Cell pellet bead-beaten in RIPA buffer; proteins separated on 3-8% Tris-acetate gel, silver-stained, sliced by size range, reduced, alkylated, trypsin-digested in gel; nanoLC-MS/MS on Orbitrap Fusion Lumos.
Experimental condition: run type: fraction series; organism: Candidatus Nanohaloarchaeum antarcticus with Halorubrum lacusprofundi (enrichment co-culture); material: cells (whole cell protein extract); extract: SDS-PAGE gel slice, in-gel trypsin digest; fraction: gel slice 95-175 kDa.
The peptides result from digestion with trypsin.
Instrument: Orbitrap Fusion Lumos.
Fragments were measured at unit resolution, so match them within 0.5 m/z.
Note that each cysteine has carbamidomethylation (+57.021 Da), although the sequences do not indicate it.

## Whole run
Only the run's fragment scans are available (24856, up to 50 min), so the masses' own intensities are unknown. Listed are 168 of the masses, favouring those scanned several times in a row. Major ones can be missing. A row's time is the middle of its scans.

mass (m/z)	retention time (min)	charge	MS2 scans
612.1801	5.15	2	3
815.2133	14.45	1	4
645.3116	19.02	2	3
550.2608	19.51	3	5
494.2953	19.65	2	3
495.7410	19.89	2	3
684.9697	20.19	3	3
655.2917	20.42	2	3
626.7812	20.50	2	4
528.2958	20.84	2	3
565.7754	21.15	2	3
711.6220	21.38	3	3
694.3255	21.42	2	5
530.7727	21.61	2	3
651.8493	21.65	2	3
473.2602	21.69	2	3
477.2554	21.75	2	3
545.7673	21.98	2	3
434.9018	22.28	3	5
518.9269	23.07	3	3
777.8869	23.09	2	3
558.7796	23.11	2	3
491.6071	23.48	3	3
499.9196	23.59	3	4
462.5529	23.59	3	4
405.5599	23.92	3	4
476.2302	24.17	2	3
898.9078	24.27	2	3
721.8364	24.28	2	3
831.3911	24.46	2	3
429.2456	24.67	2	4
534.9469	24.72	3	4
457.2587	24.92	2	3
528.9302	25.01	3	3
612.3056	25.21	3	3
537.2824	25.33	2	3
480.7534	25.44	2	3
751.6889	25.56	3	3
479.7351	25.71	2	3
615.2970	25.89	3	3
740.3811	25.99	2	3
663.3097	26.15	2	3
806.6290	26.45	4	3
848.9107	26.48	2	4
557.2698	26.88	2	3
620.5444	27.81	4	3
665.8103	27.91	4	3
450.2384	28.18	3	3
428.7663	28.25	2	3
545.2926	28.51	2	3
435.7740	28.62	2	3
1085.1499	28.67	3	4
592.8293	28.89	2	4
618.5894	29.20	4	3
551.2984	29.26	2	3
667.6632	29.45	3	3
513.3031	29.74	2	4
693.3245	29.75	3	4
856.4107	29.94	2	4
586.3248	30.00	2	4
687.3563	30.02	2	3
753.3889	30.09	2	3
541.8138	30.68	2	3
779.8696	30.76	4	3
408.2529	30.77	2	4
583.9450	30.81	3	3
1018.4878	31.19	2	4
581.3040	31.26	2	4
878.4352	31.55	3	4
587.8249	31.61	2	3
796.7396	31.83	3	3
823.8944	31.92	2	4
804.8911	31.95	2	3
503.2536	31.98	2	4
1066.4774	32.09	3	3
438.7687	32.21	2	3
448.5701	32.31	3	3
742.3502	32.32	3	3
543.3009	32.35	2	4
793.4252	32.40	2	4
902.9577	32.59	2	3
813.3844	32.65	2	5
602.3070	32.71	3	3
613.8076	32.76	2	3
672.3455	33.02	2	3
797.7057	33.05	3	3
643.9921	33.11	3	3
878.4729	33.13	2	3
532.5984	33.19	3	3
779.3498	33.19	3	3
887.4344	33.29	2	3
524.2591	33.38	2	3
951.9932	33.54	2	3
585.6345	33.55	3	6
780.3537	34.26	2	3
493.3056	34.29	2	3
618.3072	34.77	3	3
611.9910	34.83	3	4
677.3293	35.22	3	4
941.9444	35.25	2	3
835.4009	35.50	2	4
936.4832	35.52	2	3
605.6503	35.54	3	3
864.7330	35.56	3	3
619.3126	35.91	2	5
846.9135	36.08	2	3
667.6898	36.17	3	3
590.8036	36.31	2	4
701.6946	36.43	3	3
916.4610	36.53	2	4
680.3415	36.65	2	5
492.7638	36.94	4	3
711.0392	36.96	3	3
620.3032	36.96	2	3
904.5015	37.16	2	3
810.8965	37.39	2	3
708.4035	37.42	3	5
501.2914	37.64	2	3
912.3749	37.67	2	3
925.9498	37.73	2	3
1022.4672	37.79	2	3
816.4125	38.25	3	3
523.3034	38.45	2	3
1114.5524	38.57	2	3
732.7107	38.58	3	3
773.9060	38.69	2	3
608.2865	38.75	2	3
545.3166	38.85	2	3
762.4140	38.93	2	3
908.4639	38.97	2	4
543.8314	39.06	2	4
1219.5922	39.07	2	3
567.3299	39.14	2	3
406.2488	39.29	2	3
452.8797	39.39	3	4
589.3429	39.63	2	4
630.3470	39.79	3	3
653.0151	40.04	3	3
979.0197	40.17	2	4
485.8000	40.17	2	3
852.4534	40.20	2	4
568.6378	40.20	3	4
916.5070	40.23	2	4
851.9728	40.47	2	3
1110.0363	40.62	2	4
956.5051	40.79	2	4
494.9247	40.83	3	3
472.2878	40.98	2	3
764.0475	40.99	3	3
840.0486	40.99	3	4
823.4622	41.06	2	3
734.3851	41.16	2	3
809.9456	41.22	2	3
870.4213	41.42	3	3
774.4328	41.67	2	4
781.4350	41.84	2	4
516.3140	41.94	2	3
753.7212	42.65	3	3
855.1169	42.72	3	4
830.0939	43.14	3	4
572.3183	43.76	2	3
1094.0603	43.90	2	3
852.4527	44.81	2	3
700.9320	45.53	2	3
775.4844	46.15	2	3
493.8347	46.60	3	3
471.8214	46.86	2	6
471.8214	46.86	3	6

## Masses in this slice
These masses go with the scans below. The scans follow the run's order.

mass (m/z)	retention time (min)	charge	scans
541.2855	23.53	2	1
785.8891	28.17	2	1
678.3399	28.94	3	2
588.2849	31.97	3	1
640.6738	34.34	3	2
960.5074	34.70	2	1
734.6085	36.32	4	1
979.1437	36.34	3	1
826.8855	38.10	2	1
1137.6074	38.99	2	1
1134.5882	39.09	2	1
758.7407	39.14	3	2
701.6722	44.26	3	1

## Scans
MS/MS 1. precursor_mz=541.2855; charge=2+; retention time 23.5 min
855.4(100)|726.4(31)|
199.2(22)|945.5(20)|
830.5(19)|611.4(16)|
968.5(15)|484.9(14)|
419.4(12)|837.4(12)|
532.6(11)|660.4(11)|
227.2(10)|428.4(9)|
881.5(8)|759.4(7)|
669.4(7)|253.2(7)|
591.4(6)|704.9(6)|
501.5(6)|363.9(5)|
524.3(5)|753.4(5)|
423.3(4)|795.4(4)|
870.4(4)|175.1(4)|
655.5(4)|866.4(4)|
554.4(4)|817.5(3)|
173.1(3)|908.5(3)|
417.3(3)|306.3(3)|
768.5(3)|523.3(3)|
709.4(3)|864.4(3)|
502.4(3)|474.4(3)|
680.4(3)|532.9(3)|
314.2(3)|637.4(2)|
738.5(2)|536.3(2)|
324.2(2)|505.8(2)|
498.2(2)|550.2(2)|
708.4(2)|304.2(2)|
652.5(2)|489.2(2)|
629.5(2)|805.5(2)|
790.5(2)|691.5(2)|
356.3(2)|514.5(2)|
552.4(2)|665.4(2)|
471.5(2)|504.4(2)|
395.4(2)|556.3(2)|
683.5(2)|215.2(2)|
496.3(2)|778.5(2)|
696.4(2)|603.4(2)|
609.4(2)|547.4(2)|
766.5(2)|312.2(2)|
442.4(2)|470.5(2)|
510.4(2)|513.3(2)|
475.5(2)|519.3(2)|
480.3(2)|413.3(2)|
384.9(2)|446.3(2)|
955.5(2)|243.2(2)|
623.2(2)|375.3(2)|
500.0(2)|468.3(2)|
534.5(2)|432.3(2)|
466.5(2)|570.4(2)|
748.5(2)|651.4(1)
Suggested sequence: IIEN(+0.98)GHLER [secure]
What each peak is:
y1+: 175.1
a2+: 199.2
b2+: 227.2
y2+: 304.2
b3+: 356.3
y3+: 417.3
y7-H2O++: 419.4
y7++: 428.4
y8++: 484.9
precursor-H2O++: 532.6
y4-H2O+: 536.3
y4+: 554.4
y5+: 611.4
a6+: 637.4
b6+: 665.4
y6-H2O+: 708.4
y6-NH3+: 709.4
y6+: 726.4
y7-H2O+: 837.4
y7+: 855.4
y8+: 968.5

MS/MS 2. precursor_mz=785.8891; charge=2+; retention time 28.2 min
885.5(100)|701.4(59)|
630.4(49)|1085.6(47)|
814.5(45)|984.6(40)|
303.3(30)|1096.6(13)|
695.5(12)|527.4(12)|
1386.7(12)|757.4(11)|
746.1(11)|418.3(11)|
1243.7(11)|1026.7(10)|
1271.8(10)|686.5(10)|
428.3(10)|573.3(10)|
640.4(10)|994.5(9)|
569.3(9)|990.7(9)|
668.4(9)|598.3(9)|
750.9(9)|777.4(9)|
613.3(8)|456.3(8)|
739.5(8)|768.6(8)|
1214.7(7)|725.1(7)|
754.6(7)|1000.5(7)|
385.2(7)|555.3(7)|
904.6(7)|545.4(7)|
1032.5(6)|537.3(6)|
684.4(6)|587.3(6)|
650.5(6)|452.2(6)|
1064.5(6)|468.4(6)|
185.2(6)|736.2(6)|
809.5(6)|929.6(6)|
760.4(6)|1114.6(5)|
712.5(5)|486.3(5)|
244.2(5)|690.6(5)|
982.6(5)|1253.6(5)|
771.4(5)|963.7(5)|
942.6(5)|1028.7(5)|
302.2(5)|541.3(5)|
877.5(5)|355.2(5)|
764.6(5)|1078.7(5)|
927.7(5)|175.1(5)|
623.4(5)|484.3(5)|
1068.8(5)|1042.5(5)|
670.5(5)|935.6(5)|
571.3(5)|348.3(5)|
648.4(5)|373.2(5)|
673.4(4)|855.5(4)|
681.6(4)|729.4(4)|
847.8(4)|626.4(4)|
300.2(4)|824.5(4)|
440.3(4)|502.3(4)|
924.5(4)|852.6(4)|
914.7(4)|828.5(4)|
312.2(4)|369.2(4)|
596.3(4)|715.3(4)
Suggested sequence: LADGETVALAPDDQR [secure]
What each peak is:
y1+: 175.1
b2+: 185.2
b3+: 300.2
y2+: 303.3
y3+: 418.3
b5+: 486.3
b6-H2O+: 569.3
b6+: 587.3
y5-NH3+: 613.3
y5+: 630.4
b7-H2O+: 668.4
y6-NH3+: 684.4
b7+: 686.5
y6+: 701.4
b8-H2O+: 739.5
b8+: 757.4
y7+: 814.5
y8+: 885.5
y9+: 984.6
y10+: 1085.6
y11+: 1214.7
y12-H2O+: 1253.6
y12+: 1271.8
y13+: 1386.7

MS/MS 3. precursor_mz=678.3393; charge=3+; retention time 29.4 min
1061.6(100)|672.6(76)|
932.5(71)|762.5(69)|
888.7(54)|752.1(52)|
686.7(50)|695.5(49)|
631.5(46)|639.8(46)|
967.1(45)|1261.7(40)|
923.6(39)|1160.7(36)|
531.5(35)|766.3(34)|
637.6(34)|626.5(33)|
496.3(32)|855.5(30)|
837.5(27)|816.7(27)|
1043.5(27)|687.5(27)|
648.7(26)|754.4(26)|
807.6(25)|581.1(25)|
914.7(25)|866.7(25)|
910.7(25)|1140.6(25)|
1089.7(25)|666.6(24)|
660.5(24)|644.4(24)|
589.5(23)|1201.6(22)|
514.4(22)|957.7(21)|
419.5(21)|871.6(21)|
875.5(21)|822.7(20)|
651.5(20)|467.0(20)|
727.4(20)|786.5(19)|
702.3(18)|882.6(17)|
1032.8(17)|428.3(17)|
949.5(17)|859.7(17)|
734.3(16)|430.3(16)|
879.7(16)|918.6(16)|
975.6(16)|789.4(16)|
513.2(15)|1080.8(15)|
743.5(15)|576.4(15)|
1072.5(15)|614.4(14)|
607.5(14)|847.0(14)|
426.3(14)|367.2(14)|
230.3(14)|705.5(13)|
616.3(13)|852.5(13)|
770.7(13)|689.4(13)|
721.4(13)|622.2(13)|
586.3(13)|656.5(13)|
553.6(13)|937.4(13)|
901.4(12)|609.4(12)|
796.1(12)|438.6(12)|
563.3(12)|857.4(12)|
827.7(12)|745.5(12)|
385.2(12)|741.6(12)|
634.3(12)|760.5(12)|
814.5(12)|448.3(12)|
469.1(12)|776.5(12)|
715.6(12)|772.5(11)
Suggested sequence: QEGSELQTVEGIGEKTAEK [secure]
What each peak is:
y4+: 448.3
y9++: 467.0
b5-H2O+: 513.2
y10++: 531.5
y5+: 576.4
y11++: 581.1
a6+: 616.3
y12++: 631.5
b6+: 644.4
precursor-H2O+++: 672.6
y13++: 695.5
y6+: 705.5
y14++: 752.1
b7-H2O+: 754.4
y7+: 762.5
y15++: 816.7
b8-H2O+: 855.5
y8+: 875.5
b17++ or y17-H2O++: 879.7
y17++: 888.7
y9+: 932.5
y10+: 1061.6
b11-H2O+: 1140.6
y11+: 1160.7
y12+: 1261.7

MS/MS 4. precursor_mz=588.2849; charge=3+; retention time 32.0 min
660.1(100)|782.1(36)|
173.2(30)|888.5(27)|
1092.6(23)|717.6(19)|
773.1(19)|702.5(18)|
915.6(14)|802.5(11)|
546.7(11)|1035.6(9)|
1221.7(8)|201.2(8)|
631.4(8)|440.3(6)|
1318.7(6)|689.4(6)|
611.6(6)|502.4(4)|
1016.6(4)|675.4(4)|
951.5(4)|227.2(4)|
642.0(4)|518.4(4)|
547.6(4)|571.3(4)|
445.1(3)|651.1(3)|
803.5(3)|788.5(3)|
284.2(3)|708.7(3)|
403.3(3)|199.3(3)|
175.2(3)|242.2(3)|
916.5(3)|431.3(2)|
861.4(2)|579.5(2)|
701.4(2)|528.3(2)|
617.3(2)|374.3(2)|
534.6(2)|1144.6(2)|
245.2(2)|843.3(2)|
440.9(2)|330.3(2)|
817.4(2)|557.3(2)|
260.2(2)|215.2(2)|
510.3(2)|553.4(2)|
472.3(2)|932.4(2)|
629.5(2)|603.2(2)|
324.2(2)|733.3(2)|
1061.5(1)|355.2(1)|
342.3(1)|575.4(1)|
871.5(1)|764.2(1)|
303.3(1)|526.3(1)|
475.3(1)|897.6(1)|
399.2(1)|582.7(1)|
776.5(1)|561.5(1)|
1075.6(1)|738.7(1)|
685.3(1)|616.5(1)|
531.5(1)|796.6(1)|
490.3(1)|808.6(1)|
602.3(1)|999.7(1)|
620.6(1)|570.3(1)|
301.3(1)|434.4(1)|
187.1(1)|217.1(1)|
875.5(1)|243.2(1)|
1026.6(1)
Suggested sequence: SIEDPEGFWAEQAKR [secure]
What each peak is:
a2+: 173.2
y1+: 175.2
b2+: 201.2
y3+: 374.3
y4+: 502.4
y8++: 518.4
y9++: 546.7
y10++: 611.6
y5+: 631.4
y11++: 660.1
y6+: 702.5
y12++: 717.6
y13-H2O++: 773.1
y13++: 782.1
y7+: 888.5
y8+: 1035.6
y9+: 1092.6
y10+: 1221.7
y11+: 1318.7

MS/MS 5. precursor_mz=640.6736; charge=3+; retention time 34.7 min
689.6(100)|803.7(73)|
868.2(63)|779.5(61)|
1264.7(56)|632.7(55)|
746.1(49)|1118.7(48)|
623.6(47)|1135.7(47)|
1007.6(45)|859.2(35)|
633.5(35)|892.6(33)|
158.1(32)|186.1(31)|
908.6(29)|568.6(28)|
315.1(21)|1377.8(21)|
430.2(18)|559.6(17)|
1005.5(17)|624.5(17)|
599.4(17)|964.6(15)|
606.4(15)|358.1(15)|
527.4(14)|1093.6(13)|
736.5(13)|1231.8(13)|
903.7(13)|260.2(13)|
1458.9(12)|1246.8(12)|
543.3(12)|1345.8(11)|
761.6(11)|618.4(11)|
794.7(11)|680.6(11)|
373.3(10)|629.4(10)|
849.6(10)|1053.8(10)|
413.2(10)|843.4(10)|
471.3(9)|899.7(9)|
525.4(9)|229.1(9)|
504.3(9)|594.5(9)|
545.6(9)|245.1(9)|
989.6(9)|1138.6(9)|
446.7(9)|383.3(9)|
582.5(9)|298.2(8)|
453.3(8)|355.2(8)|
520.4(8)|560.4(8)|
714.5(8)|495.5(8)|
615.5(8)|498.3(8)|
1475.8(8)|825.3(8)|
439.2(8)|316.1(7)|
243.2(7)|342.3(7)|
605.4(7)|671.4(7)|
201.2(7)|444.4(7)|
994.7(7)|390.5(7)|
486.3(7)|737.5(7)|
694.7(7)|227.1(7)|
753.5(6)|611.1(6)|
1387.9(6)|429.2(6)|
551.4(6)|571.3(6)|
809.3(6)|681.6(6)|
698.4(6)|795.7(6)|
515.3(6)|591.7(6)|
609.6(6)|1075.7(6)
Suggested sequence: NAEDLLEQDIHPTAIIK [secure]
What each peak is:
a2+: 158.1
b2+: 186.1
y2-NH3+: 243.2
y2+: 260.2
b3-NH3+: 298.2
b3+: 315.1
y3+: 373.3
y7++: 390.5
b4-NH3+: 413.2
b4+: 430.2
y4+: 444.4
y8++: 446.7
y9-H2O++: 495.5
y9++: 504.3
y5-H2O+: 527.4
b5+: 543.3
y10++: 568.6
b10++: 571.3
y11++: 632.7
y12++: 689.6
y13++: 746.1
y7-H2O+: 761.6
y7+: 779.5
y14++: 803.7
y15-H2O++: 859.2
y15++: 868.2
y8+: 892.6
y16++: 903.7
y9-H2O+: 989.6
y9+: 1007.6
y10-NH3+: 1118.7
y10+: 1135.7
y11+: 1264.7
y12+: 1377.8

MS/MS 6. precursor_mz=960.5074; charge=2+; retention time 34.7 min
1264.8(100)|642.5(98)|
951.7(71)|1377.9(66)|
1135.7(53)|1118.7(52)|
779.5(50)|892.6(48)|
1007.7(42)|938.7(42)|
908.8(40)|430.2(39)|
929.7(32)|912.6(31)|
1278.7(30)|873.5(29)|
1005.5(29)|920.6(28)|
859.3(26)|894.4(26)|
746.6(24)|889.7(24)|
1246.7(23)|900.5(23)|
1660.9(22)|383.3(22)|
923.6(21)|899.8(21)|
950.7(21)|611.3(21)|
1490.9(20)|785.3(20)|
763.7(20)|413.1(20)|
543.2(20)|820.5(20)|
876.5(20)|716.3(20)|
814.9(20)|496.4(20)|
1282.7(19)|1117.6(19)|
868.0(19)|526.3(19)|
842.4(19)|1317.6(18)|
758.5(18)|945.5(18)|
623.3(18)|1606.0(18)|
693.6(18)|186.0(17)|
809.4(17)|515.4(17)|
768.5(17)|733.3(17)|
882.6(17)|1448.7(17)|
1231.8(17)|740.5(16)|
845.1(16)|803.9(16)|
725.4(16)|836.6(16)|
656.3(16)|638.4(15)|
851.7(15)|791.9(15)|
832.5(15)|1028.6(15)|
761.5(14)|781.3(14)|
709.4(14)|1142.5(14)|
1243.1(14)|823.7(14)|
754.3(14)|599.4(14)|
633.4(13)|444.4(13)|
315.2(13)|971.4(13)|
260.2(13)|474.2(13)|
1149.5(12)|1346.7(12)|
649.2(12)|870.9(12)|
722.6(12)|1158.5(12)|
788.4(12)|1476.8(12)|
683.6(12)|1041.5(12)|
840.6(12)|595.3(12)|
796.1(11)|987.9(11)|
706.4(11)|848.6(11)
Same neutral mass as scan 5, at another charge and at about the same time. Recurring here: that scan's y4+, y7+, y8+, y9+, y10+, y11+, y12+ and y15++.
Suggested sequence: NAEDLLEQDIHPTAIIK [secure]
What each peak is:
y2+: 260.2
b3+: 315.2
b4-NH3+: 413.1
b4+: 430.2
y4+: 444.4
a5+: 515.4
b5-NH3+: 526.3
b5+: 543.2
b6-H2O+: 638.4
y6+: 642.5
b6+: 656.3
y7-H2O+: 761.5
b7-NH3+: 768.5
y7+: 779.5
b7+: 785.3
y15++: 868.0
y8+: 892.6
precursor-H2O++: 951.7
y9+: 1007.7
b9+: 1028.6
y10-NH3+: 1118.7
y10+: 1135.7
y11-H2O+: 1246.7
y11+: 1264.8
b11+: 1278.7
y12+: 1377.9
b13+: 1476.8
y13+: 1490.9
y14+: 1606.0
b15+: 1660.9

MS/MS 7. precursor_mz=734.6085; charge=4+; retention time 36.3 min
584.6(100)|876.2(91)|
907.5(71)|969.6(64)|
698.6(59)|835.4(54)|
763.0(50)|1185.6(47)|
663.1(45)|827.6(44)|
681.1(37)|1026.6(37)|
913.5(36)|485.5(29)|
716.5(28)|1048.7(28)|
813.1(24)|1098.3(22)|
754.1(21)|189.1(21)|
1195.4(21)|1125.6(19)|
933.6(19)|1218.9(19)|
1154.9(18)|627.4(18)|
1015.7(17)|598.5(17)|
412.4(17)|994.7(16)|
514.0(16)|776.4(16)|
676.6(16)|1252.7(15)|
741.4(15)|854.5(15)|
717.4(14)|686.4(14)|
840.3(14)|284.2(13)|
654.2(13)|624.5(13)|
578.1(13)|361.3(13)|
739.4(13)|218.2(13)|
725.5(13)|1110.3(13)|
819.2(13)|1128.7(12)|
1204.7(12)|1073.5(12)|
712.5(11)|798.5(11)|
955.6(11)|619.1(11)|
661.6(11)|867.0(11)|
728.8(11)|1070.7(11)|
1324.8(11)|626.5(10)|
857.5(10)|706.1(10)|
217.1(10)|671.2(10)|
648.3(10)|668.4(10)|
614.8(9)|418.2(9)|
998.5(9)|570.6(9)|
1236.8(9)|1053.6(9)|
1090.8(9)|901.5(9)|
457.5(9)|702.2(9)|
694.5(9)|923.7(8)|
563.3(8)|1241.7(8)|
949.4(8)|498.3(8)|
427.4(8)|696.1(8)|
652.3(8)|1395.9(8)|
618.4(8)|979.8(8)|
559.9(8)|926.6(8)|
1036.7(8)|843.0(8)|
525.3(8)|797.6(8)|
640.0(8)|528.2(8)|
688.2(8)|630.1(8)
Suggested sequence: SEPWKLVDDDPEEAAQVIHDCVAIAK [secure]
What each peak is:
a2+: 189.1
b2+: 217.1
y2+: 218.2
y8++: 457.5
y9++: 514.0
y16+++: 584.6
y6+: 661.6
y12++: 663.1
y13++: 698.6
b6+: 741.4
y14++: 763.0
y7+: 776.4
b14-H2O++: 797.6
y15++: 827.6
y16++: 876.2
y24+++: 907.5
y8+: 913.5
y17++: 933.6
b8+ or b17++: 955.6
y9+: 1026.6
y19++: 1048.7
b9-NH3+: 1053.6
b9+: 1070.7
y20++: 1098.3
y10+: 1125.6
y21++: 1154.9
b10+: 1185.6
y22++: 1218.9
y12+: 1324.8
y13+: 1395.9

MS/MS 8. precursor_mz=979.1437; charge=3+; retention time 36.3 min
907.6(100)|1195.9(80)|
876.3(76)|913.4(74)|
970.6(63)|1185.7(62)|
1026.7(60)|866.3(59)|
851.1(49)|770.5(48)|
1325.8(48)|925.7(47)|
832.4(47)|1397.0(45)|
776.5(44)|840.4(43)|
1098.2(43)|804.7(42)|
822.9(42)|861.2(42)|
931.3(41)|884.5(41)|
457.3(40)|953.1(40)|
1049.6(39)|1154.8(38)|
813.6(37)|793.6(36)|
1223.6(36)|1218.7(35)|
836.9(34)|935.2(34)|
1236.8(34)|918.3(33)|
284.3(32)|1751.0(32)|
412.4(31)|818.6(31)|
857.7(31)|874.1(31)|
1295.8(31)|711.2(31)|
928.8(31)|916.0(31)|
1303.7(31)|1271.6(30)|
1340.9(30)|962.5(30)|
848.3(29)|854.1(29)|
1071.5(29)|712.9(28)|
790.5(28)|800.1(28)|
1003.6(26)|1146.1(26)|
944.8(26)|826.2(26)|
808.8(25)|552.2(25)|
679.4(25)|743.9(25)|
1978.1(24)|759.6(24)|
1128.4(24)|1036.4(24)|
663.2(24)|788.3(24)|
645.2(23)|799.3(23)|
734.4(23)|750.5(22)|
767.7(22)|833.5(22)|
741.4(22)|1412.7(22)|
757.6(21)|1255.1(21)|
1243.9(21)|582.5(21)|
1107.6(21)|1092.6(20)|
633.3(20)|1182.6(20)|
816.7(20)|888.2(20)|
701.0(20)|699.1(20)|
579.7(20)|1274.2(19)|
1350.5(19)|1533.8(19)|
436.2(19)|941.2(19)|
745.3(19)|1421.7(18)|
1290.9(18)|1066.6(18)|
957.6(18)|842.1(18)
Same neutral mass as scan 7, in a different charge state and at about the same time. Shared peaks include scan 7's y8+, y8++, y9+, y12++, y16++, y20++, y21++ and y24+++.
Suggested sequence: SEPWKLVDDDPEEAAQVIHDCVAIAK [probable]
What each peak is:
y8++: 457.3
y15+++: 552.2
y12++: 663.2
b6+: 741.4
y21+++: 770.5
y7+: 776.5
b7+: 840.4
b15++: 842.1
y16++: 876.3
y24+++: 907.6
y8+: 913.4
y9+: 1026.7
y20++: 1098.2
y10-H2O+: 1107.6
y21++: 1154.8
b10+: 1185.7
y16+: 1751.0

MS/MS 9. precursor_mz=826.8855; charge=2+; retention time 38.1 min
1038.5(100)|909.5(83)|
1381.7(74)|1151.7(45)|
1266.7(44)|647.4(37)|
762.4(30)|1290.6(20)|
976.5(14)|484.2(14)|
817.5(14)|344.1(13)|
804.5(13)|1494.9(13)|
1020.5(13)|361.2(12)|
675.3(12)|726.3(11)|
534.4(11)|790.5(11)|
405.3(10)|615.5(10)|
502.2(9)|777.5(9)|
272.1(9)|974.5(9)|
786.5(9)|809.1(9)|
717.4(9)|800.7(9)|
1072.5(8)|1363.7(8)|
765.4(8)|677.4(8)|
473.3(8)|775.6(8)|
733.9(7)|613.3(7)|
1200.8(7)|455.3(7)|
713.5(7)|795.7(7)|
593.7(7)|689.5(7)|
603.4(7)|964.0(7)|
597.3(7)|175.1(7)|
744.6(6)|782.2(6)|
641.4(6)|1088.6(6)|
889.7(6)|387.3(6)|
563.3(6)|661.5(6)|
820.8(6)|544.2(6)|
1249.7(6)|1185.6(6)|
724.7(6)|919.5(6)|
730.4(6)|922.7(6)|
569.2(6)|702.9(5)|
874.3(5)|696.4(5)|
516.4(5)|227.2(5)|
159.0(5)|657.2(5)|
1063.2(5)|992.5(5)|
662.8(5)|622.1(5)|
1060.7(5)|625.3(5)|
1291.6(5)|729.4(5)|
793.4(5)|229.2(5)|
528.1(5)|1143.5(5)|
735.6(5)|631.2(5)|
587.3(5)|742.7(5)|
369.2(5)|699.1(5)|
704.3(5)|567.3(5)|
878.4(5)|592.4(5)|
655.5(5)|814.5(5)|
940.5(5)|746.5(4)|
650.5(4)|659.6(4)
Suggested sequence: SALDDLEFDLETER [secure]
What each peak is:
y1+: 175.1
b3+: 272.1
b4-H2O+: 369.2
y3+: 405.3
y7++: 455.3
b5-H2O+: 484.2
b5+: 502.2
y4-H2O+: 516.4
y4+: 534.4
a6+: 587.3
b6-H2O+: 597.3
b6+: 615.5
y5+: 647.4
b7-H2O+: 726.3
y6+: 762.4
y7+: 909.5
y8-H2O+: 1020.5
y8+: 1038.5
y9+: 1151.7
y10-NH3+: 1249.7
y10+: 1266.7
y11-H2O+: 1363.7
y11+: 1381.7
y12+: 1494.9

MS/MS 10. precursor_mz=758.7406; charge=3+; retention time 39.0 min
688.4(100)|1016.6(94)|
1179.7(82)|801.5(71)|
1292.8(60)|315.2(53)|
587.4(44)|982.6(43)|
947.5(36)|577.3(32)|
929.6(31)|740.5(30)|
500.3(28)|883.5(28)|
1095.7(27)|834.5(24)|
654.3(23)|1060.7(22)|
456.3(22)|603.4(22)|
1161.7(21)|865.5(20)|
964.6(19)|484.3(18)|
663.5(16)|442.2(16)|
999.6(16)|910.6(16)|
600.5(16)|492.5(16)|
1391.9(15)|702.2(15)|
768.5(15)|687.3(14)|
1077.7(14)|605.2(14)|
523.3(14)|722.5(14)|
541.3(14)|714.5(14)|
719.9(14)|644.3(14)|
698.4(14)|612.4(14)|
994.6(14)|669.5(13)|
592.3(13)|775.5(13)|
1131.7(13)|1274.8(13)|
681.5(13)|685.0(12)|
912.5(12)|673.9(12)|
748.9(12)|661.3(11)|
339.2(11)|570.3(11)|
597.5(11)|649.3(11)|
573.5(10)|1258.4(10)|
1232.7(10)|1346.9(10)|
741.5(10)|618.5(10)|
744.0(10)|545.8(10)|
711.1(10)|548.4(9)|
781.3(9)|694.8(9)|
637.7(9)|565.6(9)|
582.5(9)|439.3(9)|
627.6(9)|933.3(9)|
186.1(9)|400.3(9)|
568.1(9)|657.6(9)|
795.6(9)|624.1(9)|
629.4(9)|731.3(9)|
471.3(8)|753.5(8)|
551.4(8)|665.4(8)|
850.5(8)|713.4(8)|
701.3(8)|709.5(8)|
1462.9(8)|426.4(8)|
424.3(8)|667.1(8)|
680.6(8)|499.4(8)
Suggested sequence: GQQGIGISAAVLYSQLTSGQPAK [secure]
What each peak is:
b2+: 186.1
y3+: 315.2
b5+: 484.3
y5+: 500.3
b6-H2O+: 523.3
b6+: 541.3
b12++: 548.4
y6-NH3+: 570.3
y6+: 587.4
b7+: 654.3
y7+: 688.4
y8+: 801.5
b10-H2O+: 865.5
b10+: 883.5
y9-NH3+: 912.5
y9+: 929.6
b11-H2O+: 964.6
b11+: 982.6
y10+: 1016.6
b12-H2O+: 1077.7
b12+: 1095.7
y11+: 1179.7
y12+: 1292.8
y13+: 1391.9
y14+: 1462.9

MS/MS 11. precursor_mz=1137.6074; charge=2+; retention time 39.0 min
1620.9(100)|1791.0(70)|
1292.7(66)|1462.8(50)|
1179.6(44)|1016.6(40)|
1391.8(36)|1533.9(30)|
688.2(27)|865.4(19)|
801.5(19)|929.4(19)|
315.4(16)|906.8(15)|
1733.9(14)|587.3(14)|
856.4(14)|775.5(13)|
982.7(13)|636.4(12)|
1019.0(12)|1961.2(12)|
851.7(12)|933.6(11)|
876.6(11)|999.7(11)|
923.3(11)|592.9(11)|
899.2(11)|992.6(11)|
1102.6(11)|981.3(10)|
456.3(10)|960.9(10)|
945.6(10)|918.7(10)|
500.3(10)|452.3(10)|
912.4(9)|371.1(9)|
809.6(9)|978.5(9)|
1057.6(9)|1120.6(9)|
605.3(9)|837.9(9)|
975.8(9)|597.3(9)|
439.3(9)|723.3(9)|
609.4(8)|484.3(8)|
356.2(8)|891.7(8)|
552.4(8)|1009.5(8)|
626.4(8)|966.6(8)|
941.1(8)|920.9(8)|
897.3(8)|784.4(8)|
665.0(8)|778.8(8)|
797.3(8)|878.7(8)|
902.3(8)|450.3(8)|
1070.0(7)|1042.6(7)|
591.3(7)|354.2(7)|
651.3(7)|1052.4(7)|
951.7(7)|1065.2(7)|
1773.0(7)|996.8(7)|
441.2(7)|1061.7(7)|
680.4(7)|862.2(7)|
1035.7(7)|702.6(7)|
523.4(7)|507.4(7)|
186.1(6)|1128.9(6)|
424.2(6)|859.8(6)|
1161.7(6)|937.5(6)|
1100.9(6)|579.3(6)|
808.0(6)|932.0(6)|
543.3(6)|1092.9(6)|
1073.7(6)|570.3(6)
The same neutral mass as scan 10, in a different charge state and at about the same time. Recurring here: scan 10's y5+, y6+, y8+, y10+, y11+, y12+, y13+ and y14+.
Suggested sequence: GQQGIGISAAVLYSQLTSGQPAK [secure]
What each peak is:
b2+: 186.1
y3+: 315.4
b4-NH3+: 354.2
b4+: 371.1
a5+: 456.3
b5+: 484.3
y5+: 500.3
b6-H2O+: 523.4
y6-NH3+: 570.3
y6+: 587.3
a7+: 626.4
b7-H2O+: 636.4
b8-H2O+: 723.3
y8+: 801.5
b10-H2O+: 865.4
y20++: 981.3
b11+: 982.7
y10+: 1016.6
precursor-H2O++: 1128.9
y11-H2O+: 1161.7
y11+: 1179.6
y12+: 1292.7
y13+: 1391.8
y14+: 1462.8
y15+: 1533.9
y16+: 1620.9
y17+: 1733.9
y18-H2O+: 1773.0
y18+: 1791.0
y20+: 1961.2

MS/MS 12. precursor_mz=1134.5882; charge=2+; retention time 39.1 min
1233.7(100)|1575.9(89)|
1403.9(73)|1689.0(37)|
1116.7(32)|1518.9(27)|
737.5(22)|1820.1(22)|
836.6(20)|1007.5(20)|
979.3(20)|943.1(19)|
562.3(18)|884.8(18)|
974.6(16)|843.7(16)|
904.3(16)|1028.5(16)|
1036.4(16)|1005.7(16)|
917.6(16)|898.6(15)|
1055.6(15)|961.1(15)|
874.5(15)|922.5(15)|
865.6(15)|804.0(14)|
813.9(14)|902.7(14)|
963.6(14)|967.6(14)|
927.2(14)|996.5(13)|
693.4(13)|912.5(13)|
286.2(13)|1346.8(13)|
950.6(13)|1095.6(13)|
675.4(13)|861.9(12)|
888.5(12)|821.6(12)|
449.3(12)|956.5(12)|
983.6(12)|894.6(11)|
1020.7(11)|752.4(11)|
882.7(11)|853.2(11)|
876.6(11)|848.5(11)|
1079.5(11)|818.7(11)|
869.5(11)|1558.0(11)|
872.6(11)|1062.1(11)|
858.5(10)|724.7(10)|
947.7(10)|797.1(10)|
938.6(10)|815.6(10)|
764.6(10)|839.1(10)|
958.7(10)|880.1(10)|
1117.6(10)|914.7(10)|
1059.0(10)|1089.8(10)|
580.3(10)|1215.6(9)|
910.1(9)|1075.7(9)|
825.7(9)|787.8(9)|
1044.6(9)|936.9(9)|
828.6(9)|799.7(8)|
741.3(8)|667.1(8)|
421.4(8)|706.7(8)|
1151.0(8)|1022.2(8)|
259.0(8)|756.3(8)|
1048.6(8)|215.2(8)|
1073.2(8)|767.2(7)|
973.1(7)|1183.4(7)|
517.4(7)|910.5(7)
Suggested sequence: TLAYMLGDGIVPSNVGTGYLAR [secure]
What each peak is:
b2+: 215.2
b3+: 286.2
a4+: 421.4
b4+: 449.3
b5-H2O+ or y5-NH3+: 562.3
b5+: 580.3
b6-H2O+: 675.4
b6+: 693.4
y7+: 737.5
y8+: 836.6
b8+: 865.6
a9+: 894.6
y18++: 910.5
b9+: 922.5
y9+: 950.6
b11-H2O+: 1116.7
y12+: 1233.7
y13+: 1346.8
y14+: 1403.9
y15+: 1518.9
y16+: 1575.9
y17+: 1689.0
y18+: 1820.1

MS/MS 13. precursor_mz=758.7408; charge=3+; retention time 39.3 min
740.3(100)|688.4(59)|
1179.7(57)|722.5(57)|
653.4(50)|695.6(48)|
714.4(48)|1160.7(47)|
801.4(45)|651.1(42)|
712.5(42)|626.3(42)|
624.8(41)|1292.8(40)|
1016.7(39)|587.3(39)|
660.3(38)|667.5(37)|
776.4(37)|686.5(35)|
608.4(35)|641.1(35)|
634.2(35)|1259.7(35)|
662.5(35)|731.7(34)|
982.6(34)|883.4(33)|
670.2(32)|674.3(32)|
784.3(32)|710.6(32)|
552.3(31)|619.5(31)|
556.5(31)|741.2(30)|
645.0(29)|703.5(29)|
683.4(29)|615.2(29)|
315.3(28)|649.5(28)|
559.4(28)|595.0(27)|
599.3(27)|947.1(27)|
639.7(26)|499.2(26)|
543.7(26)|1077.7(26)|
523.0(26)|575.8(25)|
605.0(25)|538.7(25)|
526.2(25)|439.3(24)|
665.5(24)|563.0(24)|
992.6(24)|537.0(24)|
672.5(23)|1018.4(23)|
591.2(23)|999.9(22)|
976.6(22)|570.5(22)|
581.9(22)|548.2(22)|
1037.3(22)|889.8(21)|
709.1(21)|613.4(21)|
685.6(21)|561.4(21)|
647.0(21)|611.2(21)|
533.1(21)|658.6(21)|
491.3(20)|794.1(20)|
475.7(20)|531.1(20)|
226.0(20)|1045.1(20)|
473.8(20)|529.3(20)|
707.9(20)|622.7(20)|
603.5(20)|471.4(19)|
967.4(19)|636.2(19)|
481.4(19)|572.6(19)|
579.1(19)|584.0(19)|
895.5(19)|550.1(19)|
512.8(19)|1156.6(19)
Same neutral mass as scan 11, in a different charge state and at about the same time. The peaks in common include scan 11's b11+, y3+, y6+, y8+, y10+, y11+ and y12+.
Suggested sequence: GQQGIGISAAVLYSQLTSGQPAK [secure]
What each peak is:
y3+: 315.3
y6+: 587.3
y12++: 647.0
y7+: 688.4
b16++: 794.1
y8+: 801.4
b10+: 883.4
b11+: 982.6
y10+: 1016.7
y21++: 1045.1
y11+: 1179.7
y12+: 1292.8

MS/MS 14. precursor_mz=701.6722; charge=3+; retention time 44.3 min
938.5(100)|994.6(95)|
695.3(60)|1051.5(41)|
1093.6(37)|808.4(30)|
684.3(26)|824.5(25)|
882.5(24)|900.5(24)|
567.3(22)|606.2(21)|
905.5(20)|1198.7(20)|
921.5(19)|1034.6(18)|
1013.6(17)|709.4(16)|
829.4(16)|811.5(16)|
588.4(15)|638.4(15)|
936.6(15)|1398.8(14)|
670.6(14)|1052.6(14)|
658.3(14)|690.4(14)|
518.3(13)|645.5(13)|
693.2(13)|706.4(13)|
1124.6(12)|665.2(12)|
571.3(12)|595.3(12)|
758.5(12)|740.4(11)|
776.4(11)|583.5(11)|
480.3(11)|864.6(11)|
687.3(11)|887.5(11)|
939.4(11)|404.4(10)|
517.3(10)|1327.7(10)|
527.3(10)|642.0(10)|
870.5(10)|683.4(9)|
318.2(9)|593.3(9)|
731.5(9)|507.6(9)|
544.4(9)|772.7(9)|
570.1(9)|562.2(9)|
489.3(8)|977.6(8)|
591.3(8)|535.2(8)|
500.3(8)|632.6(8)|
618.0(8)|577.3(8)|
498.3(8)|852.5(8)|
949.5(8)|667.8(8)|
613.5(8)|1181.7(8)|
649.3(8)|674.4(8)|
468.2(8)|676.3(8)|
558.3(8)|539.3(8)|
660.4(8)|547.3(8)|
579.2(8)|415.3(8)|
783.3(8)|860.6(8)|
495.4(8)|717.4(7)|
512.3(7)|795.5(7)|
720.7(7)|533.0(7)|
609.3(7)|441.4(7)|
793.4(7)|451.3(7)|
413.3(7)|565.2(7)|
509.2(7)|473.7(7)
Suggested sequence: STFAQAVAEFLNDNDYAVK [secure]
What each peak is:
b3-H2O+: 318.2
y4+: 480.3
b5-H2O+ or y9-H2O++: 517.3
b5+: 535.2
b11++: 583.5
y5+: 595.3
b6+: 606.2
y6+: 709.4
b8+: 776.4
y7+: 824.5
b9-H2O+: 887.5
b9+: 905.5
y8-NH3+: 921.5
y8+: 938.5
y8+ 13C: 939.4
y9+: 1051.5
y10+: 1198.7
y11+: 1327.7
y12+: 1398.8

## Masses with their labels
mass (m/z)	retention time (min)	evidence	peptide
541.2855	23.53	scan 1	IIEN(+0.98)GHLER
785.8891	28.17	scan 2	LADGETVALAPDDQR
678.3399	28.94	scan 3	QEGSELQTVEGIGEKTAEK
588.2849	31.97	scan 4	SIEDPEGFWAEQAKR
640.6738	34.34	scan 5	NAEDLLEQDIHPTAIIK
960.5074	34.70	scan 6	NAEDLLEQDIHPTAIIK
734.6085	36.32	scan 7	SEPWKLVDDDPEEAAQVIHDCVAIAK
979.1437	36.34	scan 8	SEPWKLVDDDPEEAAQVIHDCVAIAK
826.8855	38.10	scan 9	SALDDLEFDLETER
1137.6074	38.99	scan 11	GQQGIGISAAVLYSQLTSGQPAK
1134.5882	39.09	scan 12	TLAYMLGDGIVPSNVGTGYLAR
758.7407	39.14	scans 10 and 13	GQQGIGISAAVLYSQLTSGQPAK
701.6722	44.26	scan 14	STFAQAVAEFLNDNDYAVK